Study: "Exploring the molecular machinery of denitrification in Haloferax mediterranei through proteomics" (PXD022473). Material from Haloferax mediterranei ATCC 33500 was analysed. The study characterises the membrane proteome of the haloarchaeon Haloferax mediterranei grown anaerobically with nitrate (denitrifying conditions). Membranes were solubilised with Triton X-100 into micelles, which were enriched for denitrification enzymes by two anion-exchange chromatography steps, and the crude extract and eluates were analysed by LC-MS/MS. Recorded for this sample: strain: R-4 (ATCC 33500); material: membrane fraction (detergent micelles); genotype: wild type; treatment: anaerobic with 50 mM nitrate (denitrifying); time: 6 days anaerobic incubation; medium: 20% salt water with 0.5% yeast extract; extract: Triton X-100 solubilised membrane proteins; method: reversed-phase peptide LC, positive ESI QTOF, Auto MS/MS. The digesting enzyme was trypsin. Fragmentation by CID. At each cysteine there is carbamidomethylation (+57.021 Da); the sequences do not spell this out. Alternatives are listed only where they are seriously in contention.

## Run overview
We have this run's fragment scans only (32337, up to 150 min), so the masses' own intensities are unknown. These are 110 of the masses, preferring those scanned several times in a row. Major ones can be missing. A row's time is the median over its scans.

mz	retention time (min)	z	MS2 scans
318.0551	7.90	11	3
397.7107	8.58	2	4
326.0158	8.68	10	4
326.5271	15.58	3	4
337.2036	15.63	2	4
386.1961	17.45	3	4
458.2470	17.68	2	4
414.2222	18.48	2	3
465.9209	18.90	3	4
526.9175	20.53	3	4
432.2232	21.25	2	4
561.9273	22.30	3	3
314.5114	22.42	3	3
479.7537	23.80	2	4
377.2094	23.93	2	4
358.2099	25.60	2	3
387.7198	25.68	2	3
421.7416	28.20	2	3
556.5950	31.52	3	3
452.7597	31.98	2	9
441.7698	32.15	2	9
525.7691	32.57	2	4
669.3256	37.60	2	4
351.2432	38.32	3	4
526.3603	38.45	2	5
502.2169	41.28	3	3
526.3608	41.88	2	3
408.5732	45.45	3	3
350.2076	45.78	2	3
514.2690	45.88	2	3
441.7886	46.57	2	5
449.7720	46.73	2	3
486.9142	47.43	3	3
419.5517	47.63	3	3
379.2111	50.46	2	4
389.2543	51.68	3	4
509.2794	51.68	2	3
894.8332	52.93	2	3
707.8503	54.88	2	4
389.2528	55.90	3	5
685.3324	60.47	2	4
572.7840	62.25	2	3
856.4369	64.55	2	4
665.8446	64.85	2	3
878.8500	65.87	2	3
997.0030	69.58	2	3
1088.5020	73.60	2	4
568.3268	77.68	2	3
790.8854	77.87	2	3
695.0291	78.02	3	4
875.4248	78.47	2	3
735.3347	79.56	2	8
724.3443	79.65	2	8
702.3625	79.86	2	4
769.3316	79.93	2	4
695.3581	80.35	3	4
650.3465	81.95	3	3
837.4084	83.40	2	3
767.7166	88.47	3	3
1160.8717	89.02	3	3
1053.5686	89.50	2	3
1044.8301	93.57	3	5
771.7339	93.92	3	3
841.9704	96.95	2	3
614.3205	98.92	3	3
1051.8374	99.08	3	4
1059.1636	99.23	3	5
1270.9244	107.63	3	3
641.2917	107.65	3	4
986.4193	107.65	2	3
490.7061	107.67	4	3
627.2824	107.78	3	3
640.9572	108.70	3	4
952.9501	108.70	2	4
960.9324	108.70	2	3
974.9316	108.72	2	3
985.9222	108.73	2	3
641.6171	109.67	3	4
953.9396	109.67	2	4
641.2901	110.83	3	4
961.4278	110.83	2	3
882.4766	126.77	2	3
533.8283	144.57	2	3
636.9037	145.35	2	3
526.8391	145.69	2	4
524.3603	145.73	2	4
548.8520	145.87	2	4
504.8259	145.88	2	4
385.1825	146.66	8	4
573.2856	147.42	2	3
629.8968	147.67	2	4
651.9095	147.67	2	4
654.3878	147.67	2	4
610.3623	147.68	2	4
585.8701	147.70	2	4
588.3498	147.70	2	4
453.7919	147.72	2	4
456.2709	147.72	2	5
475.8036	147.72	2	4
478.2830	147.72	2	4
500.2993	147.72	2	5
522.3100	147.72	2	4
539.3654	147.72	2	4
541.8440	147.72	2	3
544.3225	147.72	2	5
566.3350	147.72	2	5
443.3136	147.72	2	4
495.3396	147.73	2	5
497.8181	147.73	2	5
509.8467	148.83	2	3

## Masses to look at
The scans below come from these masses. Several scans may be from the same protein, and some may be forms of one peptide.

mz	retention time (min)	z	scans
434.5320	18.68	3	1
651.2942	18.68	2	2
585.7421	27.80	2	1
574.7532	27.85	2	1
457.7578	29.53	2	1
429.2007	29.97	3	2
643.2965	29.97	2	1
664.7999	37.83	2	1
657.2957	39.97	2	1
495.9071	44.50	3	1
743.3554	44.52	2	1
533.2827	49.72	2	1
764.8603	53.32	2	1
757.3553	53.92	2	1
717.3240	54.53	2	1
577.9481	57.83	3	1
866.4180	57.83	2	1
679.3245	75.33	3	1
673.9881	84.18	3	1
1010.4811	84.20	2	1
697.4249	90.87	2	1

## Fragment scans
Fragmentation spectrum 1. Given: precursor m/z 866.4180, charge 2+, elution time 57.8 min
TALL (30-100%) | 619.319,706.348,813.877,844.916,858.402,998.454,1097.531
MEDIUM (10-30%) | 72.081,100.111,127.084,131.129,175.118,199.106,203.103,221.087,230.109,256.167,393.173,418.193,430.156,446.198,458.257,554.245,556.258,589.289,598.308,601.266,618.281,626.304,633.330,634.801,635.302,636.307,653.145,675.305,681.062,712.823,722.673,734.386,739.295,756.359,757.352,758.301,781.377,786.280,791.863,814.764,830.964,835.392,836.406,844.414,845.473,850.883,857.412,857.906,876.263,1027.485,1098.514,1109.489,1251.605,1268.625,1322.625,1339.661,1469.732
Peak annotations: 175.118 (y1) | 619.319 (y5) | 706.348 (y6) | 835.392 (y7) | 418.193 (y7++) | 998.454 (y8) | 1097.531 (y9) | 1268.625 (y10) | 1339.661 (y11) | 230.109 (b3) | 393.173 (b4) | 635.302 (b6) | 734.386 (b7) | 1251.605 (y10-NH3) | 626.304 (y10-NH3++) | 1322.625 (y11-NH3) | 446.198 (b5-H2O) | 618.281 (b6-NH3) | 857.412 (precursor-H2O++) | 857.906 (precursor-NH3++) | 72.081 (V immonium) | 858.402 (precursor-NH3++ iso1)
Hits: {"TAGYAK(carb)VYESPEFAR": "good, 90%"}
Source protein: Small ribosomal subunit protein eS24 (rps24E, I3R620)

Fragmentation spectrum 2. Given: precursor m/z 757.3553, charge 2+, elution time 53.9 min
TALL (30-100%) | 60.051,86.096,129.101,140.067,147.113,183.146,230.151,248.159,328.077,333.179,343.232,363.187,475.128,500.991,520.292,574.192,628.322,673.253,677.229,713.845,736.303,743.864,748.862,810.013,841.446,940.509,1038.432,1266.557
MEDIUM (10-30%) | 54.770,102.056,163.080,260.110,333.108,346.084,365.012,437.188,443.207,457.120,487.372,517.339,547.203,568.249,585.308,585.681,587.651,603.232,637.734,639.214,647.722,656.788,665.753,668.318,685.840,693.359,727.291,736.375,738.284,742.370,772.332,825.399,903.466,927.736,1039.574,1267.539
Peak annotations: 147.113 (y1) | 248.159 (y2) | 363.187 (y3) | 742.370 (y6) | 841.446 (y7) | 940.509 (y8) | 1039.574 (y9) | 520.292 (y9++) | 685.840 (y12++) | 346.084 (b3) | 475.128 (b4) | 574.192 (b5) | 772.332 (b7) | 1038.432 (b9) | 1266.557 (b11) | 129.101 (y1-H2O) | 230.151 (y2-H2O) | 328.077 (b3-H2O) | 457.120 (b4-H2O) | 86.096 (L/I immonium)
Hits: {"(fo)-DSDEVVVHELDTK": "fair, 80%", "something unlisted": "speculative, 20%"}
Source protein: Small ribosomal subunit protein eS24 (rps24E, I3R620), if the peptide is right

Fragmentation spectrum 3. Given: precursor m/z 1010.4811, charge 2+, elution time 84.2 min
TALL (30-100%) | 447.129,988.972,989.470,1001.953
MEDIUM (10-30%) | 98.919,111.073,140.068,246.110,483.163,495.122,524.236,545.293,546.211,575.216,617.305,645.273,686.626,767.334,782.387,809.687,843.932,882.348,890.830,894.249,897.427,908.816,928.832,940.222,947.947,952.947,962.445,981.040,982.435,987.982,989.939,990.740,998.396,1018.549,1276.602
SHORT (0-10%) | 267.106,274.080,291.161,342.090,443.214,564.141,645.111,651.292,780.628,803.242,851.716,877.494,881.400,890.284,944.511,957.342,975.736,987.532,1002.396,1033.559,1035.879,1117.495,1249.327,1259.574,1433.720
Peak annotations: 782.387 (y6) | 897.427 (y7) | 1276.602 (y10) | 952.947 (y16++) | 447.129 (b4) | 546.211 (b5) | 645.273 (b6) | 881.400 (b8) | 1259.574 (y10-NH3) | 1001.953 (precursor-NH3++)
Hits: {"DSDEVVVHELDTK(carb)FGMR": "fair, 80%", "something unlisted": "speculative, 20%"}
Source protein: Small ribosomal subunit protein eS24 (rps24E, I3R620), if the peptide is right

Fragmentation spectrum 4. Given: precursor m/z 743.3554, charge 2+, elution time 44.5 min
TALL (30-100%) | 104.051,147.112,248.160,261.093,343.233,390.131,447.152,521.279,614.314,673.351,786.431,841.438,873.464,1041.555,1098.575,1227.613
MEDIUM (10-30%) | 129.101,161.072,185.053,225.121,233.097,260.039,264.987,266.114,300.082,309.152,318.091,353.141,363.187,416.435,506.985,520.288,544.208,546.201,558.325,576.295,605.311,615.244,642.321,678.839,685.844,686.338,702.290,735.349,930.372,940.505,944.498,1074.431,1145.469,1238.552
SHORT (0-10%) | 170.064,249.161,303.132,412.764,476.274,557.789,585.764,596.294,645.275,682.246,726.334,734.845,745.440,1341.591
Peak annotations: 147.112 (y1) | 248.160 (y2) | 363.187 (y3) | 476.274 (y4) | 605.311 (y5) | 841.438 (y7) | 940.505 (y8) | 520.288 (y9++) | 642.321 (y11++) | 685.844 (y12++) | 318.091 (b3) | 546.201 (b5) | 645.275 (b6) | 1238.552 (b11) | 129.101 (y1-H2O) | 576.295 (y10-NH3++) | 185.053 (b2-H2O) | 300.082 (b3-H2O) | 726.334 (b7-H2O) | 734.845 (precursor-NH3++)
Hits: {"DSDEVVVHELDTK": "firm, 99%"}
Source protein: Small ribosomal subunit protein eS24 (rps24E, I3R620)

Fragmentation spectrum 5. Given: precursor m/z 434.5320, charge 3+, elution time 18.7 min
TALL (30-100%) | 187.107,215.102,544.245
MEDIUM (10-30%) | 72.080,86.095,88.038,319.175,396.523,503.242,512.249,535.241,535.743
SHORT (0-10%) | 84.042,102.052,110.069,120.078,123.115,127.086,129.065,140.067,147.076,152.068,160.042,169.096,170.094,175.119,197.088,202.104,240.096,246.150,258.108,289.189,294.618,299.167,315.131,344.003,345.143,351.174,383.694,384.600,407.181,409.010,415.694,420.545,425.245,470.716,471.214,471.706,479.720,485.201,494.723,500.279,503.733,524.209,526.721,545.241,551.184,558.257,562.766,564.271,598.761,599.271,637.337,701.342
Peak annotations: 175.119 (y1) | 564.271 (y4) | 701.342 (y5) | 351.174 (y5++) | 415.694 (y6++) | 479.720 (y7++) | 544.245 (y8++) | 215.102 (b2) | 500.279 (y4-CH4SO) | 637.337 (y5-CH4SO) | 319.175 (y5-CH4SO++) | 383.694 (y6-CH4SO++) | 407.181 (y6-NH3++) | 470.716 (y7-H2O++) | 471.214 (y7-NH3++) | 512.249 (y8-CH4SO++) | 535.241 (y8-H2O++) | 535.743 (y8-NH3++) | 88.038 (a1) | 187.107 (a2) | 240.096 (int. EQ-H2O) | 258.108 (int. EQ) | 524.209 (int. EQEH) | 72.080 (V immonium) | 86.095 (L/I immonium) | 110.069 (H immonium)
Hits: {"DVEQEHM(ox)LER": "firm, 99%"}
Source protein: Small ribosomal subunit protein eS24 (rps24E, I3R620)

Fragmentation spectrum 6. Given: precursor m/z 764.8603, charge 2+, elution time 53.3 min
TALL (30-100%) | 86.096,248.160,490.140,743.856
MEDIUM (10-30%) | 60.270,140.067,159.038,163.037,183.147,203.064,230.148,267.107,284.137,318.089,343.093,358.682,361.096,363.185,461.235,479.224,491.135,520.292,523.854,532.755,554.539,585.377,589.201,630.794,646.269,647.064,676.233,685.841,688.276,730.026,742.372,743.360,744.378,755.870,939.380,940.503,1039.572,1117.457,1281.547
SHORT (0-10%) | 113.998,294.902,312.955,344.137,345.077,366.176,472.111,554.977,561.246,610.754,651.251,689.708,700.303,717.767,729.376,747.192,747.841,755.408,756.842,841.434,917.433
Against scan 4, this peptide measures about 43.01 Da heavier. The peaks in common include that scan's y2, y3, y7, y8, y9++ and y12++. Moved by the same mass: that scan's b3 to 361.096, b5 to 589.201, b6 to 688.276, b11 to 1281.547.
Peak annotations: 248.160 (y2) | 363.185 (y3) | 742.372 (y6) | 841.434 (y7) | 940.503 (y8) | 1039.572 (y9) | 520.292 (y9++) | 685.841 (y12++) | 159.038 (b1) | 361.096 (b3) | 490.140 (b4) | 589.201 (b5) | 688.276 (b6) | 1281.547 (b11) | 230.148 (y2-H2O) | 343.093 (b3-H2O) | 203.064 (int. SD) | 267.107 (int. HE) | 366.176 (int. VHE) | 86.096 (L/I immonium)
Hits: {"(carb)-DSDEVVVHELDTK": "good, 90%"}
Source protein: Small ribosomal subunit protein eS24 (rps24E, I3R620)

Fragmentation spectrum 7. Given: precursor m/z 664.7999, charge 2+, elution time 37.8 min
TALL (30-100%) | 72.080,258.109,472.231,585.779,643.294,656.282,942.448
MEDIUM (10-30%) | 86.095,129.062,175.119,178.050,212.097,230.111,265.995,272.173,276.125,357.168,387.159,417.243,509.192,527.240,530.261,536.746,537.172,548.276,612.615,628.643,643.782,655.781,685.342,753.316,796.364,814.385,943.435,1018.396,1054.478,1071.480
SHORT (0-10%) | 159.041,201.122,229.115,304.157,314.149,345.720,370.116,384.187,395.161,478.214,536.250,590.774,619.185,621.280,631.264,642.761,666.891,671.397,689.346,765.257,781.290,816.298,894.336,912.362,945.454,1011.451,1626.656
Peak annotations: 175.119 (y1) | 304.157 (y2) | 417.243 (y3) | 548.276 (y4) | 685.342 (y5) | 814.385 (y6) | 942.448 (y7) | 1071.480 (y8) | 536.250 (y8++) | 585.779 (y9++) | 159.041 (b1) | 258.109 (b2) | 912.362 (b7) | 796.364 (y6-H2O) | 1054.478 (y8-NH3) | 527.240 (y8-H2O++) | 894.336 (b7-H2O) | 230.111 (a2) | 655.781 (precursor-H2O++) | 656.282 (precursor-NH3++) | 72.080 (V immonium) | 86.095 (L/I immonium)
Hits: {"(carb)-DVEQEHMLER": "fair, 80%", "something unlisted": "speculative, 20%"}
Source protein: Small ribosomal subunit protein eS24 (rps24E, I3R620), if the peptide is right

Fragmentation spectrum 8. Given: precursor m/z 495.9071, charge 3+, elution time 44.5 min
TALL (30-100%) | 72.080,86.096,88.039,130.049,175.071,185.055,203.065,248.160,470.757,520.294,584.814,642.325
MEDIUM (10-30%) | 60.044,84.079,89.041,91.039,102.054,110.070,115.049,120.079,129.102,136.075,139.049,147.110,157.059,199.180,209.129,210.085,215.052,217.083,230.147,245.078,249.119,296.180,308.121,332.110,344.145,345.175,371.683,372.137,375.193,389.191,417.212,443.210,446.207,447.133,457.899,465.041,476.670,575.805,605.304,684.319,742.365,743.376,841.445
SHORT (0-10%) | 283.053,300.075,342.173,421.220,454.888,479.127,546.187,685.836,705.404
Same neutral mass as scan 4, in a different charge state and at about the same time. The peaks in common include scan 4's y1, y2, y5, y7, y9++, y11++ and y12++.
Peak annotations: 147.110 (y1) | 248.160 (y2) | 605.304 (y5) | 742.365 (y6) | 371.683 (y6++) | 841.445 (y7) | 421.220 (y7++) | 470.757 (y8++) | 520.294 (y9++) | 584.814 (y10++) | 642.325 (y11++) | 685.836 (y12++) | 203.065 (b2) | 447.133 (b4) | 129.102 (y1-H2O) | 230.147 (y2-H2O) | 345.175 (y3-H2O) | 575.805 (y10-H2O++) | 185.055 (b2-H2O) | 300.075 (b3-H2O) | 88.039 (a1) | 175.071 (a2) | 217.083 (int. DT) | 245.078 (int. DE) | 344.145 (int. DEV) | 443.210 (int. DEVV) | 60.044 (S immonium) | 72.080 (V immonium) | 84.079 (K-NH3 immonium) | 86.096 (L/I immonium) | 102.054 (E immonium) | 110.070 (H immonium)
Hits: {"DSDEVVVHELDTK": "firm, 99%"}
Source protein: Small ribosomal subunit protein eS24 (rps24E, I3R620)

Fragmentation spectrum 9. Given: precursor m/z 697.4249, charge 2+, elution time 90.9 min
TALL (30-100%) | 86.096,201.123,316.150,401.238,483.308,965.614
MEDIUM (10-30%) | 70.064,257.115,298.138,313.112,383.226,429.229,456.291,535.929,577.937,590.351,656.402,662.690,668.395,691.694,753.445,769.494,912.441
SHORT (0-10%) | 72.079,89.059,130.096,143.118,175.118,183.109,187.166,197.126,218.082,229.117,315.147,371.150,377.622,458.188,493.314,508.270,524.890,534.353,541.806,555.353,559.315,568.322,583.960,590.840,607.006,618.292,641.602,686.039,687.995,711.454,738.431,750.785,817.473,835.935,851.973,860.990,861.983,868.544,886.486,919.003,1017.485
Peak annotations: 175.118 (y1) | 456.291 (y4) | 555.353 (y5) | 656.402 (y6) | 769.494 (y7) | 965.614 (y9) | 483.308 (y9++) | 201.123 (b2) | 316.150 (b3) | 429.229 (b4) | 738.431 (b7) | 298.138 (b3-H2O) | 508.270 (b5-H2O) | 401.238 (a4) | 197.126 (int. PV) | 229.117 (int. DI) | 70.064 (P immonium) | 72.079 (V immonium) | 86.096 (L/I immonium)
Hits: {"LSDIPVLTVPLAR": "firm, 99%"}
Source protein: Universal stress protein UspA (BM92_15520, A0A059TZ39)

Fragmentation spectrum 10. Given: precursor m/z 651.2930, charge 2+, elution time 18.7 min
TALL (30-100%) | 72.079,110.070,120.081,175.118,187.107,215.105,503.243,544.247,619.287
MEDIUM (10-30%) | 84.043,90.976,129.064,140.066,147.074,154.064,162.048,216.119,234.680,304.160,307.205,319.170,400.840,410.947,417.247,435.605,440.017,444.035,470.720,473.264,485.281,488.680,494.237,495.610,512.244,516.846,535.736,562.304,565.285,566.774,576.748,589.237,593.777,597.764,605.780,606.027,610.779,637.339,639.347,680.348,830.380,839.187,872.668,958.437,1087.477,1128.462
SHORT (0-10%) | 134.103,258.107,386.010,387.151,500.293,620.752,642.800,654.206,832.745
The same neutral mass as scan 5, in a different charge state and at about the same time. Shared peaks include scan 5's b2, y1 and y8++.
Peak annotations: 175.118 (y1) | 304.160 (y2) | 417.247 (y3) | 830.380 (y6) | 958.437 (y7) | 1087.477 (y8) | 544.247 (y8++) | 593.777 (y9++) | 215.105 (b2) | 637.339 (y5-CH4SO) | 470.720 (y7-H2O++) | 512.244 (y8-CH4SO++) | 535.736 (y8-NH3++) | 187.107 (a2) | 619.287 (precursor-CH4SO++) | 387.151 (int. EQE) | 72.079 (V immonium) | 84.043 (E-H2O immonium) | 110.070 (H immonium)
Hits: {"DVEQEHM(ox)LER": "firm, 99%"}
Source protein: Small ribosomal subunit protein eS24 (rps24E, I3R620)

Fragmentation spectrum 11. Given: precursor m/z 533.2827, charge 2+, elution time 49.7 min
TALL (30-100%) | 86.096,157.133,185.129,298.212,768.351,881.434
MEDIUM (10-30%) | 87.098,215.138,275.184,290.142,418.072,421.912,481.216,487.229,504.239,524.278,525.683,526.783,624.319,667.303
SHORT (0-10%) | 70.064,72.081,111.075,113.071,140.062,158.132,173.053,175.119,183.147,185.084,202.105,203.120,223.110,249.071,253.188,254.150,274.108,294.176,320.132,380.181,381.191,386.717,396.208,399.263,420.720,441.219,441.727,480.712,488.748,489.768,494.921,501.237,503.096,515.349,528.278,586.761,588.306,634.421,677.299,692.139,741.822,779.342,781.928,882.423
Peak annotations: 175.119 (y1) | 290.142 (y2) | 504.239 (y4) | 667.303 (y5) | 768.351 (y6) | 881.434 (y7) | 441.219 (y7++) | 185.129 (b2) | 298.212 (b3) | 399.263 (b4) | 157.133 (a2) | 524.278 (precursor-H2O++) | 215.138 (int. LT) | 72.081 (V immonium) | 86.096 (L/I immonium) | 87.098 (L/I immonium iso1)
Hits: {"AILTYVDDR": "firm, 99%"}
Source protein: Universal stress protein UspA (BM92_15520, A0A059TZ39)

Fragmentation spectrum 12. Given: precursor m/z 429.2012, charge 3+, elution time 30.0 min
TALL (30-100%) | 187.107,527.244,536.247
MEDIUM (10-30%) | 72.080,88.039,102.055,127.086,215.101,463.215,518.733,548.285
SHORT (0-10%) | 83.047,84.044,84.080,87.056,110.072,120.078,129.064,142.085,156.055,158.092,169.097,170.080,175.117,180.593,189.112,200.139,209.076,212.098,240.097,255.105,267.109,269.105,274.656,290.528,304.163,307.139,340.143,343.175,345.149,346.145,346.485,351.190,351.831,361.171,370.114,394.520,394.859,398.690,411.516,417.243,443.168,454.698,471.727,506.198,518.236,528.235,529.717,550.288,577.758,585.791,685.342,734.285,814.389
Relative to scan 10, this peptide measures about 15.99 Da lighter. The peaks in common include that scan's b2, y1, y2 and y3. Shifted by that mass, divided by the ion's charge: scan 10's y6 to 814.389, y8++ to 536.247, y9++ to 585.791.
Peak annotations: 175.117 (y1) | 304.163 (y2) | 417.243 (y3) | 548.285 (y4) | 685.342 (y5) | 343.175 (y5++) | 814.389 (y6) | 471.727 (y7++) | 536.247 (y8++) | 585.791 (y9++) | 215.101 (b2) | 158.092 (y1-NH3) | 398.690 (y6-H2O++) | 463.215 (y7-NH3++) | 527.244 (y8-H2O++) | 88.039 (a1) | 187.107 (a2) | 267.109 (int. EH) | 269.105 (int. HM) | 72.080 (V immonium) | 84.044 (E-H2O immonium) | 102.055 (E immonium) | 110.072 (H immonium)
Hits: {"DVEQEHMLER": "firm, 99%"}
Source protein: Small ribosomal subunit protein eS24 (rps24E, I3R620)

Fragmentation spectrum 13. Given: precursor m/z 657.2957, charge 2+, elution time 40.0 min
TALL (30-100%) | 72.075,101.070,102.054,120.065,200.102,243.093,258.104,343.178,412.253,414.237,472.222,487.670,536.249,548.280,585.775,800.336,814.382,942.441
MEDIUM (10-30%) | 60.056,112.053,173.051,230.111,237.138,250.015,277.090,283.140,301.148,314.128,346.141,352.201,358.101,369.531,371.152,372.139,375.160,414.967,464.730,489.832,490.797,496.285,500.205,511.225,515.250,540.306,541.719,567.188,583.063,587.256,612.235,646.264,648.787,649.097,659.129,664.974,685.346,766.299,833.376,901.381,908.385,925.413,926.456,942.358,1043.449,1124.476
Compared with scan 12, the neutral mass is about 28.00 Da heavier. Recurring here: scan 12's y4, y5, y5++, y6 and y8++. Moved by the same mass: that scan's b2 to 243.093.
Peak annotations: 548.280 (y4) | 685.346 (y5) | 343.178 (y5++) | 814.382 (y6) | 942.441 (y7) | 536.249 (y8++) | 585.775 (y9++) | 243.093 (b2) | 372.139 (b3) | 500.205 (b4) | 766.299 (b6) | 925.413 (y7-NH3) | 648.787 (precursor-NH3++) | 101.070 (Q immonium) | 102.054 (E immonium)
Hits: {"(fo)-DVEQEHMLER": "good, 85%", "something unlisted": "speculative, 15%"}
Source protein: Small ribosomal subunit protein eS24 (rps24E, I3R620)

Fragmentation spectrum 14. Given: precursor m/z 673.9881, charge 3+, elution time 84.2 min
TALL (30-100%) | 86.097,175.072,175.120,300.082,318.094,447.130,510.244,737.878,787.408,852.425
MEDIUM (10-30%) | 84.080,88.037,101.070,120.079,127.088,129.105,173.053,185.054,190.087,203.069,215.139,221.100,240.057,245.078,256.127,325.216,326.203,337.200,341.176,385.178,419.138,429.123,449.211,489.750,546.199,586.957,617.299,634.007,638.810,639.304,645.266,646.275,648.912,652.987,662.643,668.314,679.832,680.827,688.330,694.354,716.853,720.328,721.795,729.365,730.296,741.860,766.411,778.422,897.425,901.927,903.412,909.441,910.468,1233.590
Against scan 8, this peptide measures about 534.24 Da heavier. The peaks in common include that scan's b2 and b4. Moved by the same mass, divided by the ion's charge: that scan's y6++ to 638.810 (y10++ here), y7++ to 688.330 (y11++ here), y8++ to 737.878 (y12++ here), y9++ to 787.408 (y13++ here), y11++ to 909.441 (y15++ here).
Peak annotations: 175.120 (y1) | 510.244 (y4) | 341.176 (y5++) | 897.425 (y7) | 449.211 (y7++) | 638.810 (y10++) | 688.330 (y11++) | 737.878 (y12++) | 787.408 (y13++) | 909.441 (y15++) | 203.069 (b2) | 318.094 (b3) | 447.130 (b4) | 546.199 (b5) | 645.266 (b6) | 679.832 (y11-NH3++) | 729.365 (y12-NH3++) | 778.422 (y13-H2O++) | 185.054 (b2-H2O) | 300.082 (b3-H2O) | 429.123 (b4-H2O) | 88.037 (a1) | 175.072 (a2) | 419.138 (a4) | 668.314 (precursor-NH3+++) | 245.078 (int. DE) | 86.097 (L/I immonium) | 120.079 (F immonium)
Hits: {"DSDEVVVHELDTK(carb)FGMR": "fair, 80%", "something unlisted": "speculative, 20%"}
Source protein: Small ribosomal subunit protein eS24 (rps24E, I3R620), if the peptide is right

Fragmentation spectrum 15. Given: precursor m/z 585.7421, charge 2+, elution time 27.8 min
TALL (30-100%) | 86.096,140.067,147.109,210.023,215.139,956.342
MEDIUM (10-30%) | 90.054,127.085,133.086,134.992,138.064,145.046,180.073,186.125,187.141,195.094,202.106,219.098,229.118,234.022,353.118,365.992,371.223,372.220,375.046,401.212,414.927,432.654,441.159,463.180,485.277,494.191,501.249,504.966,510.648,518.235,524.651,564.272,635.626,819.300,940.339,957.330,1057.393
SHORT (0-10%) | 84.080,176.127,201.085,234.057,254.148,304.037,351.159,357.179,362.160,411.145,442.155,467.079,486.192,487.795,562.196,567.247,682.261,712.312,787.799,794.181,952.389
Peak annotations: 90.054 (y1) | 219.098 (y2) | 441.159 (y4) | 956.342 (y9) | 1057.393 (y10) | 215.139 (b2) | 952.389 (b9) | 201.085 (y2-H2O) | 712.312 (b7-H2O) | 187.141 (a2) | 86.096 (L/I immonium)
Hits: {"ITDAEAEAEEA + a sodium ion in place of a proton (+21.982 Da) (site open)": "good, 90%"}
Source protein: Small ribosomal subunit protein eS24 (rps24E, I3R620)

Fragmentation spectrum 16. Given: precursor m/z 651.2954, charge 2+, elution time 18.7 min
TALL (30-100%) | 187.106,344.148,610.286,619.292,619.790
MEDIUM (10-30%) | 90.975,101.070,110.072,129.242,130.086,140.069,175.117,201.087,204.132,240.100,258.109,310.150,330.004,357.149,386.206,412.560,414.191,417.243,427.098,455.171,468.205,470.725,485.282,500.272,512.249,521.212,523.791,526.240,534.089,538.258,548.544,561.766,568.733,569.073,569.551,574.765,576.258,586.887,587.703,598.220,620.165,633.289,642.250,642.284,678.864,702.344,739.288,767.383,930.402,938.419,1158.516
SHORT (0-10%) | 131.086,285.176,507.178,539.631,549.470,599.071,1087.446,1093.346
Peak annotations: 175.117 (y1) | 417.243 (y3) | 344.148 (b3) | 470.725 (y7-H2O++) | 455.171 (b4-NH3) | 187.106 (a2) | 619.292 (precursor-CH4SO++) | 642.284 (precursor-H2O++) | 101.070 (Q immonium) | 110.072 (H immonium)
Hits: {"DVEQEHM(ox)LER": "good, 90%"}
Source protein: Small ribosomal subunit protein eS24 (rps24E, I3R620)

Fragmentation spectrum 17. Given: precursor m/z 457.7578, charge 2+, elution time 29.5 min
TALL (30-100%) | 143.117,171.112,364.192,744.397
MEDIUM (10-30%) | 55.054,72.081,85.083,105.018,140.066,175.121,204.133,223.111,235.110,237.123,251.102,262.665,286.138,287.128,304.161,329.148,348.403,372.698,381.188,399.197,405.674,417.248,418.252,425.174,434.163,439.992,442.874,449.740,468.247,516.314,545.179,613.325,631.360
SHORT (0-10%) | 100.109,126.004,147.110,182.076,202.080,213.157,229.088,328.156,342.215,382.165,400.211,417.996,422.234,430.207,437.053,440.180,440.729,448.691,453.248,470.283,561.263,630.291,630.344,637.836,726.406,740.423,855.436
Peak annotations: 175.121 (y1) | 304.161 (y2) | 417.248 (y3) | 516.314 (y4) | 744.397 (y6) | 372.698 (y6++) | 422.234 (y7++) | 171.112 (b2) | 399.197 (b4) | 400.211 (y3-NH3) | 613.325 (y5-NH3) | 364.192 (y6-NH3++) | 381.188 (b4-H2O) | 382.165 (b4-NH3) | 143.117 (a2) | 213.157 (int. VL) | 72.081 (V immonium)
Hits: {"AVNNVLER": "firm, 99%"}
Source protein: Universal stress protein UspA (BM92_15520, A0A059TZ39)

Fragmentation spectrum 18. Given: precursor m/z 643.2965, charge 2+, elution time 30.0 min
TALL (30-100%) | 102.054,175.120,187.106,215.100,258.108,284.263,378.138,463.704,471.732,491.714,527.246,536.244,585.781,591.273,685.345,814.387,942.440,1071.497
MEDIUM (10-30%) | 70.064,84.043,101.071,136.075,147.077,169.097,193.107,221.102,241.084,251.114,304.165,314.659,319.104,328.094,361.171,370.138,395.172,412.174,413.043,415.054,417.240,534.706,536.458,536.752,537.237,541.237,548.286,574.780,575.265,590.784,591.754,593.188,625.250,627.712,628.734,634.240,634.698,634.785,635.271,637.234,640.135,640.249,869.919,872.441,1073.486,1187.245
The same neutral mass as scan 12, in a different charge state and at about the same time. The peaks in common include that scan's y2, y3, y4, y5, y6, y7++, y8++ and y9++.
Peak annotations: 175.120 (y1) | 304.165 (y2) | 417.240 (y3) | 548.286 (y4) | 685.345 (y5) | 814.387 (y6) | 942.440 (y7) | 471.732 (y7++) | 1071.497 (y8) | 536.244 (y8++) | 585.781 (y9++) | 215.100 (b2) | 491.714 (b8++) | 527.246 (y8-H2O++) | 187.106 (a2) | 634.785 (precursor-NH3++) | 258.108 (int. EQ) | 84.043 (E-H2O immonium) | 101.071 (Q immonium) | 102.054 (E immonium)
Hits: {"DVEQEHMLER": "firm, 99%"}
Source protein: Small ribosomal subunit protein eS24 (rps24E, I3R620)

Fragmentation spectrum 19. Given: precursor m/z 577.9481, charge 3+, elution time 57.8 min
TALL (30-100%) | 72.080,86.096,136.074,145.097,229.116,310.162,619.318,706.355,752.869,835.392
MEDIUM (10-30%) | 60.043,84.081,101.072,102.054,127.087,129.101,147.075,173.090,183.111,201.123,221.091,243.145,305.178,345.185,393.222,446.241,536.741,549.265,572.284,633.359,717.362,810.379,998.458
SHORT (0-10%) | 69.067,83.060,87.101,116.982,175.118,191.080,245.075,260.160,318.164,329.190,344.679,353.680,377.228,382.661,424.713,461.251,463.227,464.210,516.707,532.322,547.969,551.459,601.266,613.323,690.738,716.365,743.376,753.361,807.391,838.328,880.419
The same neutral mass as scan 1, at another charge and at about the same time. The peaks in common include that scan's y1, y5, y6, y7 and y8.
Peak annotations: 175.118 (y1) | 393.222 (y3) | 619.318 (y5) | 310.162 (y5++) | 706.355 (y6) | 353.680 (y6++) | 835.392 (y7) | 998.458 (y8) | 549.265 (y9++) | 173.090 (b2) | 464.210 (b5) | 318.164 (b6++) | 344.679 (y6-H2O++) | 807.391 (y14-NH3++) | 716.365 (b7-H2O) | 717.362 (b7-NH3) | 880.419 (b8-NH3) | 145.097 (a2) | 221.091 (int. GY) | 243.145 (int. AK(carb)) | 463.227 (int. GYAK(carb)) | 72.080 (V immonium) | 102.054 (E immonium) | 136.074 (Y immonium)
Hits: {"TAGYAK(carb)VYESPEFAR": "good, 90%"}
Source protein: Small ribosomal subunit protein eS24 (rps24E, I3R620)

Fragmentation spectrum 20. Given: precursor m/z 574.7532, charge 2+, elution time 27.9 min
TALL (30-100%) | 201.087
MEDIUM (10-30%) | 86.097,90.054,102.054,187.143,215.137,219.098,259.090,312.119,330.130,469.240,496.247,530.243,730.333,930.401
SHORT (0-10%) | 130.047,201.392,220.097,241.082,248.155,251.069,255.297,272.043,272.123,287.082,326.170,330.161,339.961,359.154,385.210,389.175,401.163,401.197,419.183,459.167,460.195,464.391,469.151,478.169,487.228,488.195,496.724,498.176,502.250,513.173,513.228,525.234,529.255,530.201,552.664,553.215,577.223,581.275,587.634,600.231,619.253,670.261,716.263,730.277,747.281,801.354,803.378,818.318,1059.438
Compared with scan 15, the neutral mass is about 21.98 Da lighter. Shared peaks include scan 15's b2, y1 and y2. Moved by the same mass: that scan's b9 to 930.401, y4 to 419.183.
Peak annotations: 90.054 (y1) | 219.098 (y2) | 419.183 (y4) | 619.253 (y6) | 215.137 (b2) | 330.161 (b3) | 401.197 (b4) | 530.243 (b5) | 730.333 (b7) | 801.354 (b8) | 930.401 (b9) | 1059.438 (b10) | 201.087 (y2-H2O) | 330.130 (y3-H2O) | 401.163 (y4-H2O) | 530.201 (y5-H2O) | 730.277 (y7-H2O) | 187.143 (a2) | 502.250 (a5) | 241.082 (int. EE-H2O) | 259.090 (int. EE) | 272.123 (int. AEA) | 459.167 (int. EAEE) | 86.097 (L/I immonium) | 102.054 (E immonium)
Hits: {"ITDAEAEAEEA": "firm, 99%"}
Source protein: Small ribosomal subunit protein eS24 (rps24E, I3R620)

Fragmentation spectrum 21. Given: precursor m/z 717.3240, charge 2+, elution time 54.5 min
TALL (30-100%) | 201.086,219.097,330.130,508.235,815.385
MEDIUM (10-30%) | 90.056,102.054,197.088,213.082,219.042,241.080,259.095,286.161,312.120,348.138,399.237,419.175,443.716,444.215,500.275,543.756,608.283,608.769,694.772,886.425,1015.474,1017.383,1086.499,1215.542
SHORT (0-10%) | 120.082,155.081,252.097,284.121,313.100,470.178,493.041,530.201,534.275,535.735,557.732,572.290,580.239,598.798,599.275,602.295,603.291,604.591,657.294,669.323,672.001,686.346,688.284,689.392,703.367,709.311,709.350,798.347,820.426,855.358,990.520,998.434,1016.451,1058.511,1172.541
Peak annotations: 90.056 (y1) | 219.097 (y2) | 348.138 (y3) | 419.175 (y4) | 399.237 (b3) | 500.275 (b4) | 686.346 (b6) | 815.385 (b7) | 886.425 (b8) | 443.716 (b8++) | 1015.474 (b9) | 508.235 (b9++) | 1086.499 (b10) | 543.756 (b10++) | 1215.542 (b11) | 608.283 (b11++) | 201.086 (y2-H2O) | 330.130 (y3-H2O) | 530.201 (y5-H2O) | 1017.383 (y10-H2O) | 669.323 (b6-NH3) | 798.347 (b7-NH3) | 998.434 (b9-NH3) | 599.275 (b11-H2O++) | 1058.511 (a10) | 102.054 (E immonium)
Hits: {"NK(carb)ITDAEAEAEEA": "speculative, 35%", "(carb)-NKITDAEAEAEEA": "speculative, 5%", "something unlisted": "tentative, 60%"}
Source protein: Small ribosomal subunit protein eS24 (rps24E, I3R620), if the peptide is right

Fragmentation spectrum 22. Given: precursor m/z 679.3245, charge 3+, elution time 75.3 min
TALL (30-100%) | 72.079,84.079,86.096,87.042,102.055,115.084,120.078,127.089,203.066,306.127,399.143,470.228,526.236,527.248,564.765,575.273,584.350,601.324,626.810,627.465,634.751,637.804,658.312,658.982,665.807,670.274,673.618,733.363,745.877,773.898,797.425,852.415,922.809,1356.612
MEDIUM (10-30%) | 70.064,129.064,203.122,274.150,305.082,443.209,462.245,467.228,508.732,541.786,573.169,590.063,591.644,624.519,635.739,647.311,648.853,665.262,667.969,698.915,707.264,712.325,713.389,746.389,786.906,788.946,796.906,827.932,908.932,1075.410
Peak annotations: no assignments
Hits: no peptide assigned

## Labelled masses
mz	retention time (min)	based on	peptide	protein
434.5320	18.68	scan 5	DVEQEHM(ox)LER	rps24E
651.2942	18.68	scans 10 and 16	DVEQEHM(ox)LER	rps24E
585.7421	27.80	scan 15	ITDAEAEAEEA, carrying a sodium ion in place of a proton (+21.982 Da) at an undetermined site	rps24E
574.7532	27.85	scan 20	ITDAEAEAEEA	rps24E
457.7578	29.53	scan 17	AVNNVLER	Universal stress protein UspA (A0A059TZ39)
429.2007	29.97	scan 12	DVEQEHMLER	rps24E
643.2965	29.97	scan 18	DVEQEHMLER	rps24E
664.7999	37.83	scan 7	(carb)-DVEQEHMLER (uncertain)	rps24E, if the peptide is right
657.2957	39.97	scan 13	(fo)-DVEQEHMLER	rps24E
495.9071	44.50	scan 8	DSDEVVVHELDTK	rps24E
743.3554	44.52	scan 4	DSDEVVVHELDTK	rps24E
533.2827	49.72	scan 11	AILTYVDDR	Universal stress protein UspA (A0A059TZ39)
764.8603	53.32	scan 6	(carb)-DSDEVVVHELDTK	rps24E
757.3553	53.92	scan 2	(fo)-DSDEVVVHELDTK (uncertain)	rps24E, if the peptide is right
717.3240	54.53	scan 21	NK(carb)ITDAEAEAEEA (only a guess)	rps24E, if the peptide is right
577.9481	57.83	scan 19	TAGYAK(carb)VYESPEFAR	rps24E
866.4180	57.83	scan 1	TAGYAK(carb)VYESPEFAR	rps24E
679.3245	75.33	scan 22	unassigned	-
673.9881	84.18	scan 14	DSDEVVVHELDTK(carb)FGMR (uncertain)	rps24E, if the peptide is right
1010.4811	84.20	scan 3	DSDEVVVHELDTK(carb)FGMR (uncertain)	rps24E, if the peptide is right
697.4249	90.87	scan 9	LSDIPVLTVPLAR	Universal stress protein UspA (A0A059TZ39)

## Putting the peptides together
- Scans 1, 4, 5, 6, 8, 10, 12, 13, 15, 16, 18, 19 and 20: 4 peptides of Small ribosomal subunit protein eS24 (rps24E, I3R620). These scans cover residues 46-58, 64-88 and 91-101 of its 101 residues. Scans 2, 3, 7, 14 and 21 may belong here too.
- Scans 9, 11 and 17: 3 peptides of Universal stress protein UspA (BM92_15520, A0A059TZ39). These scans cover residues 64-71, 92-100 and 130-142 of its 149 residues.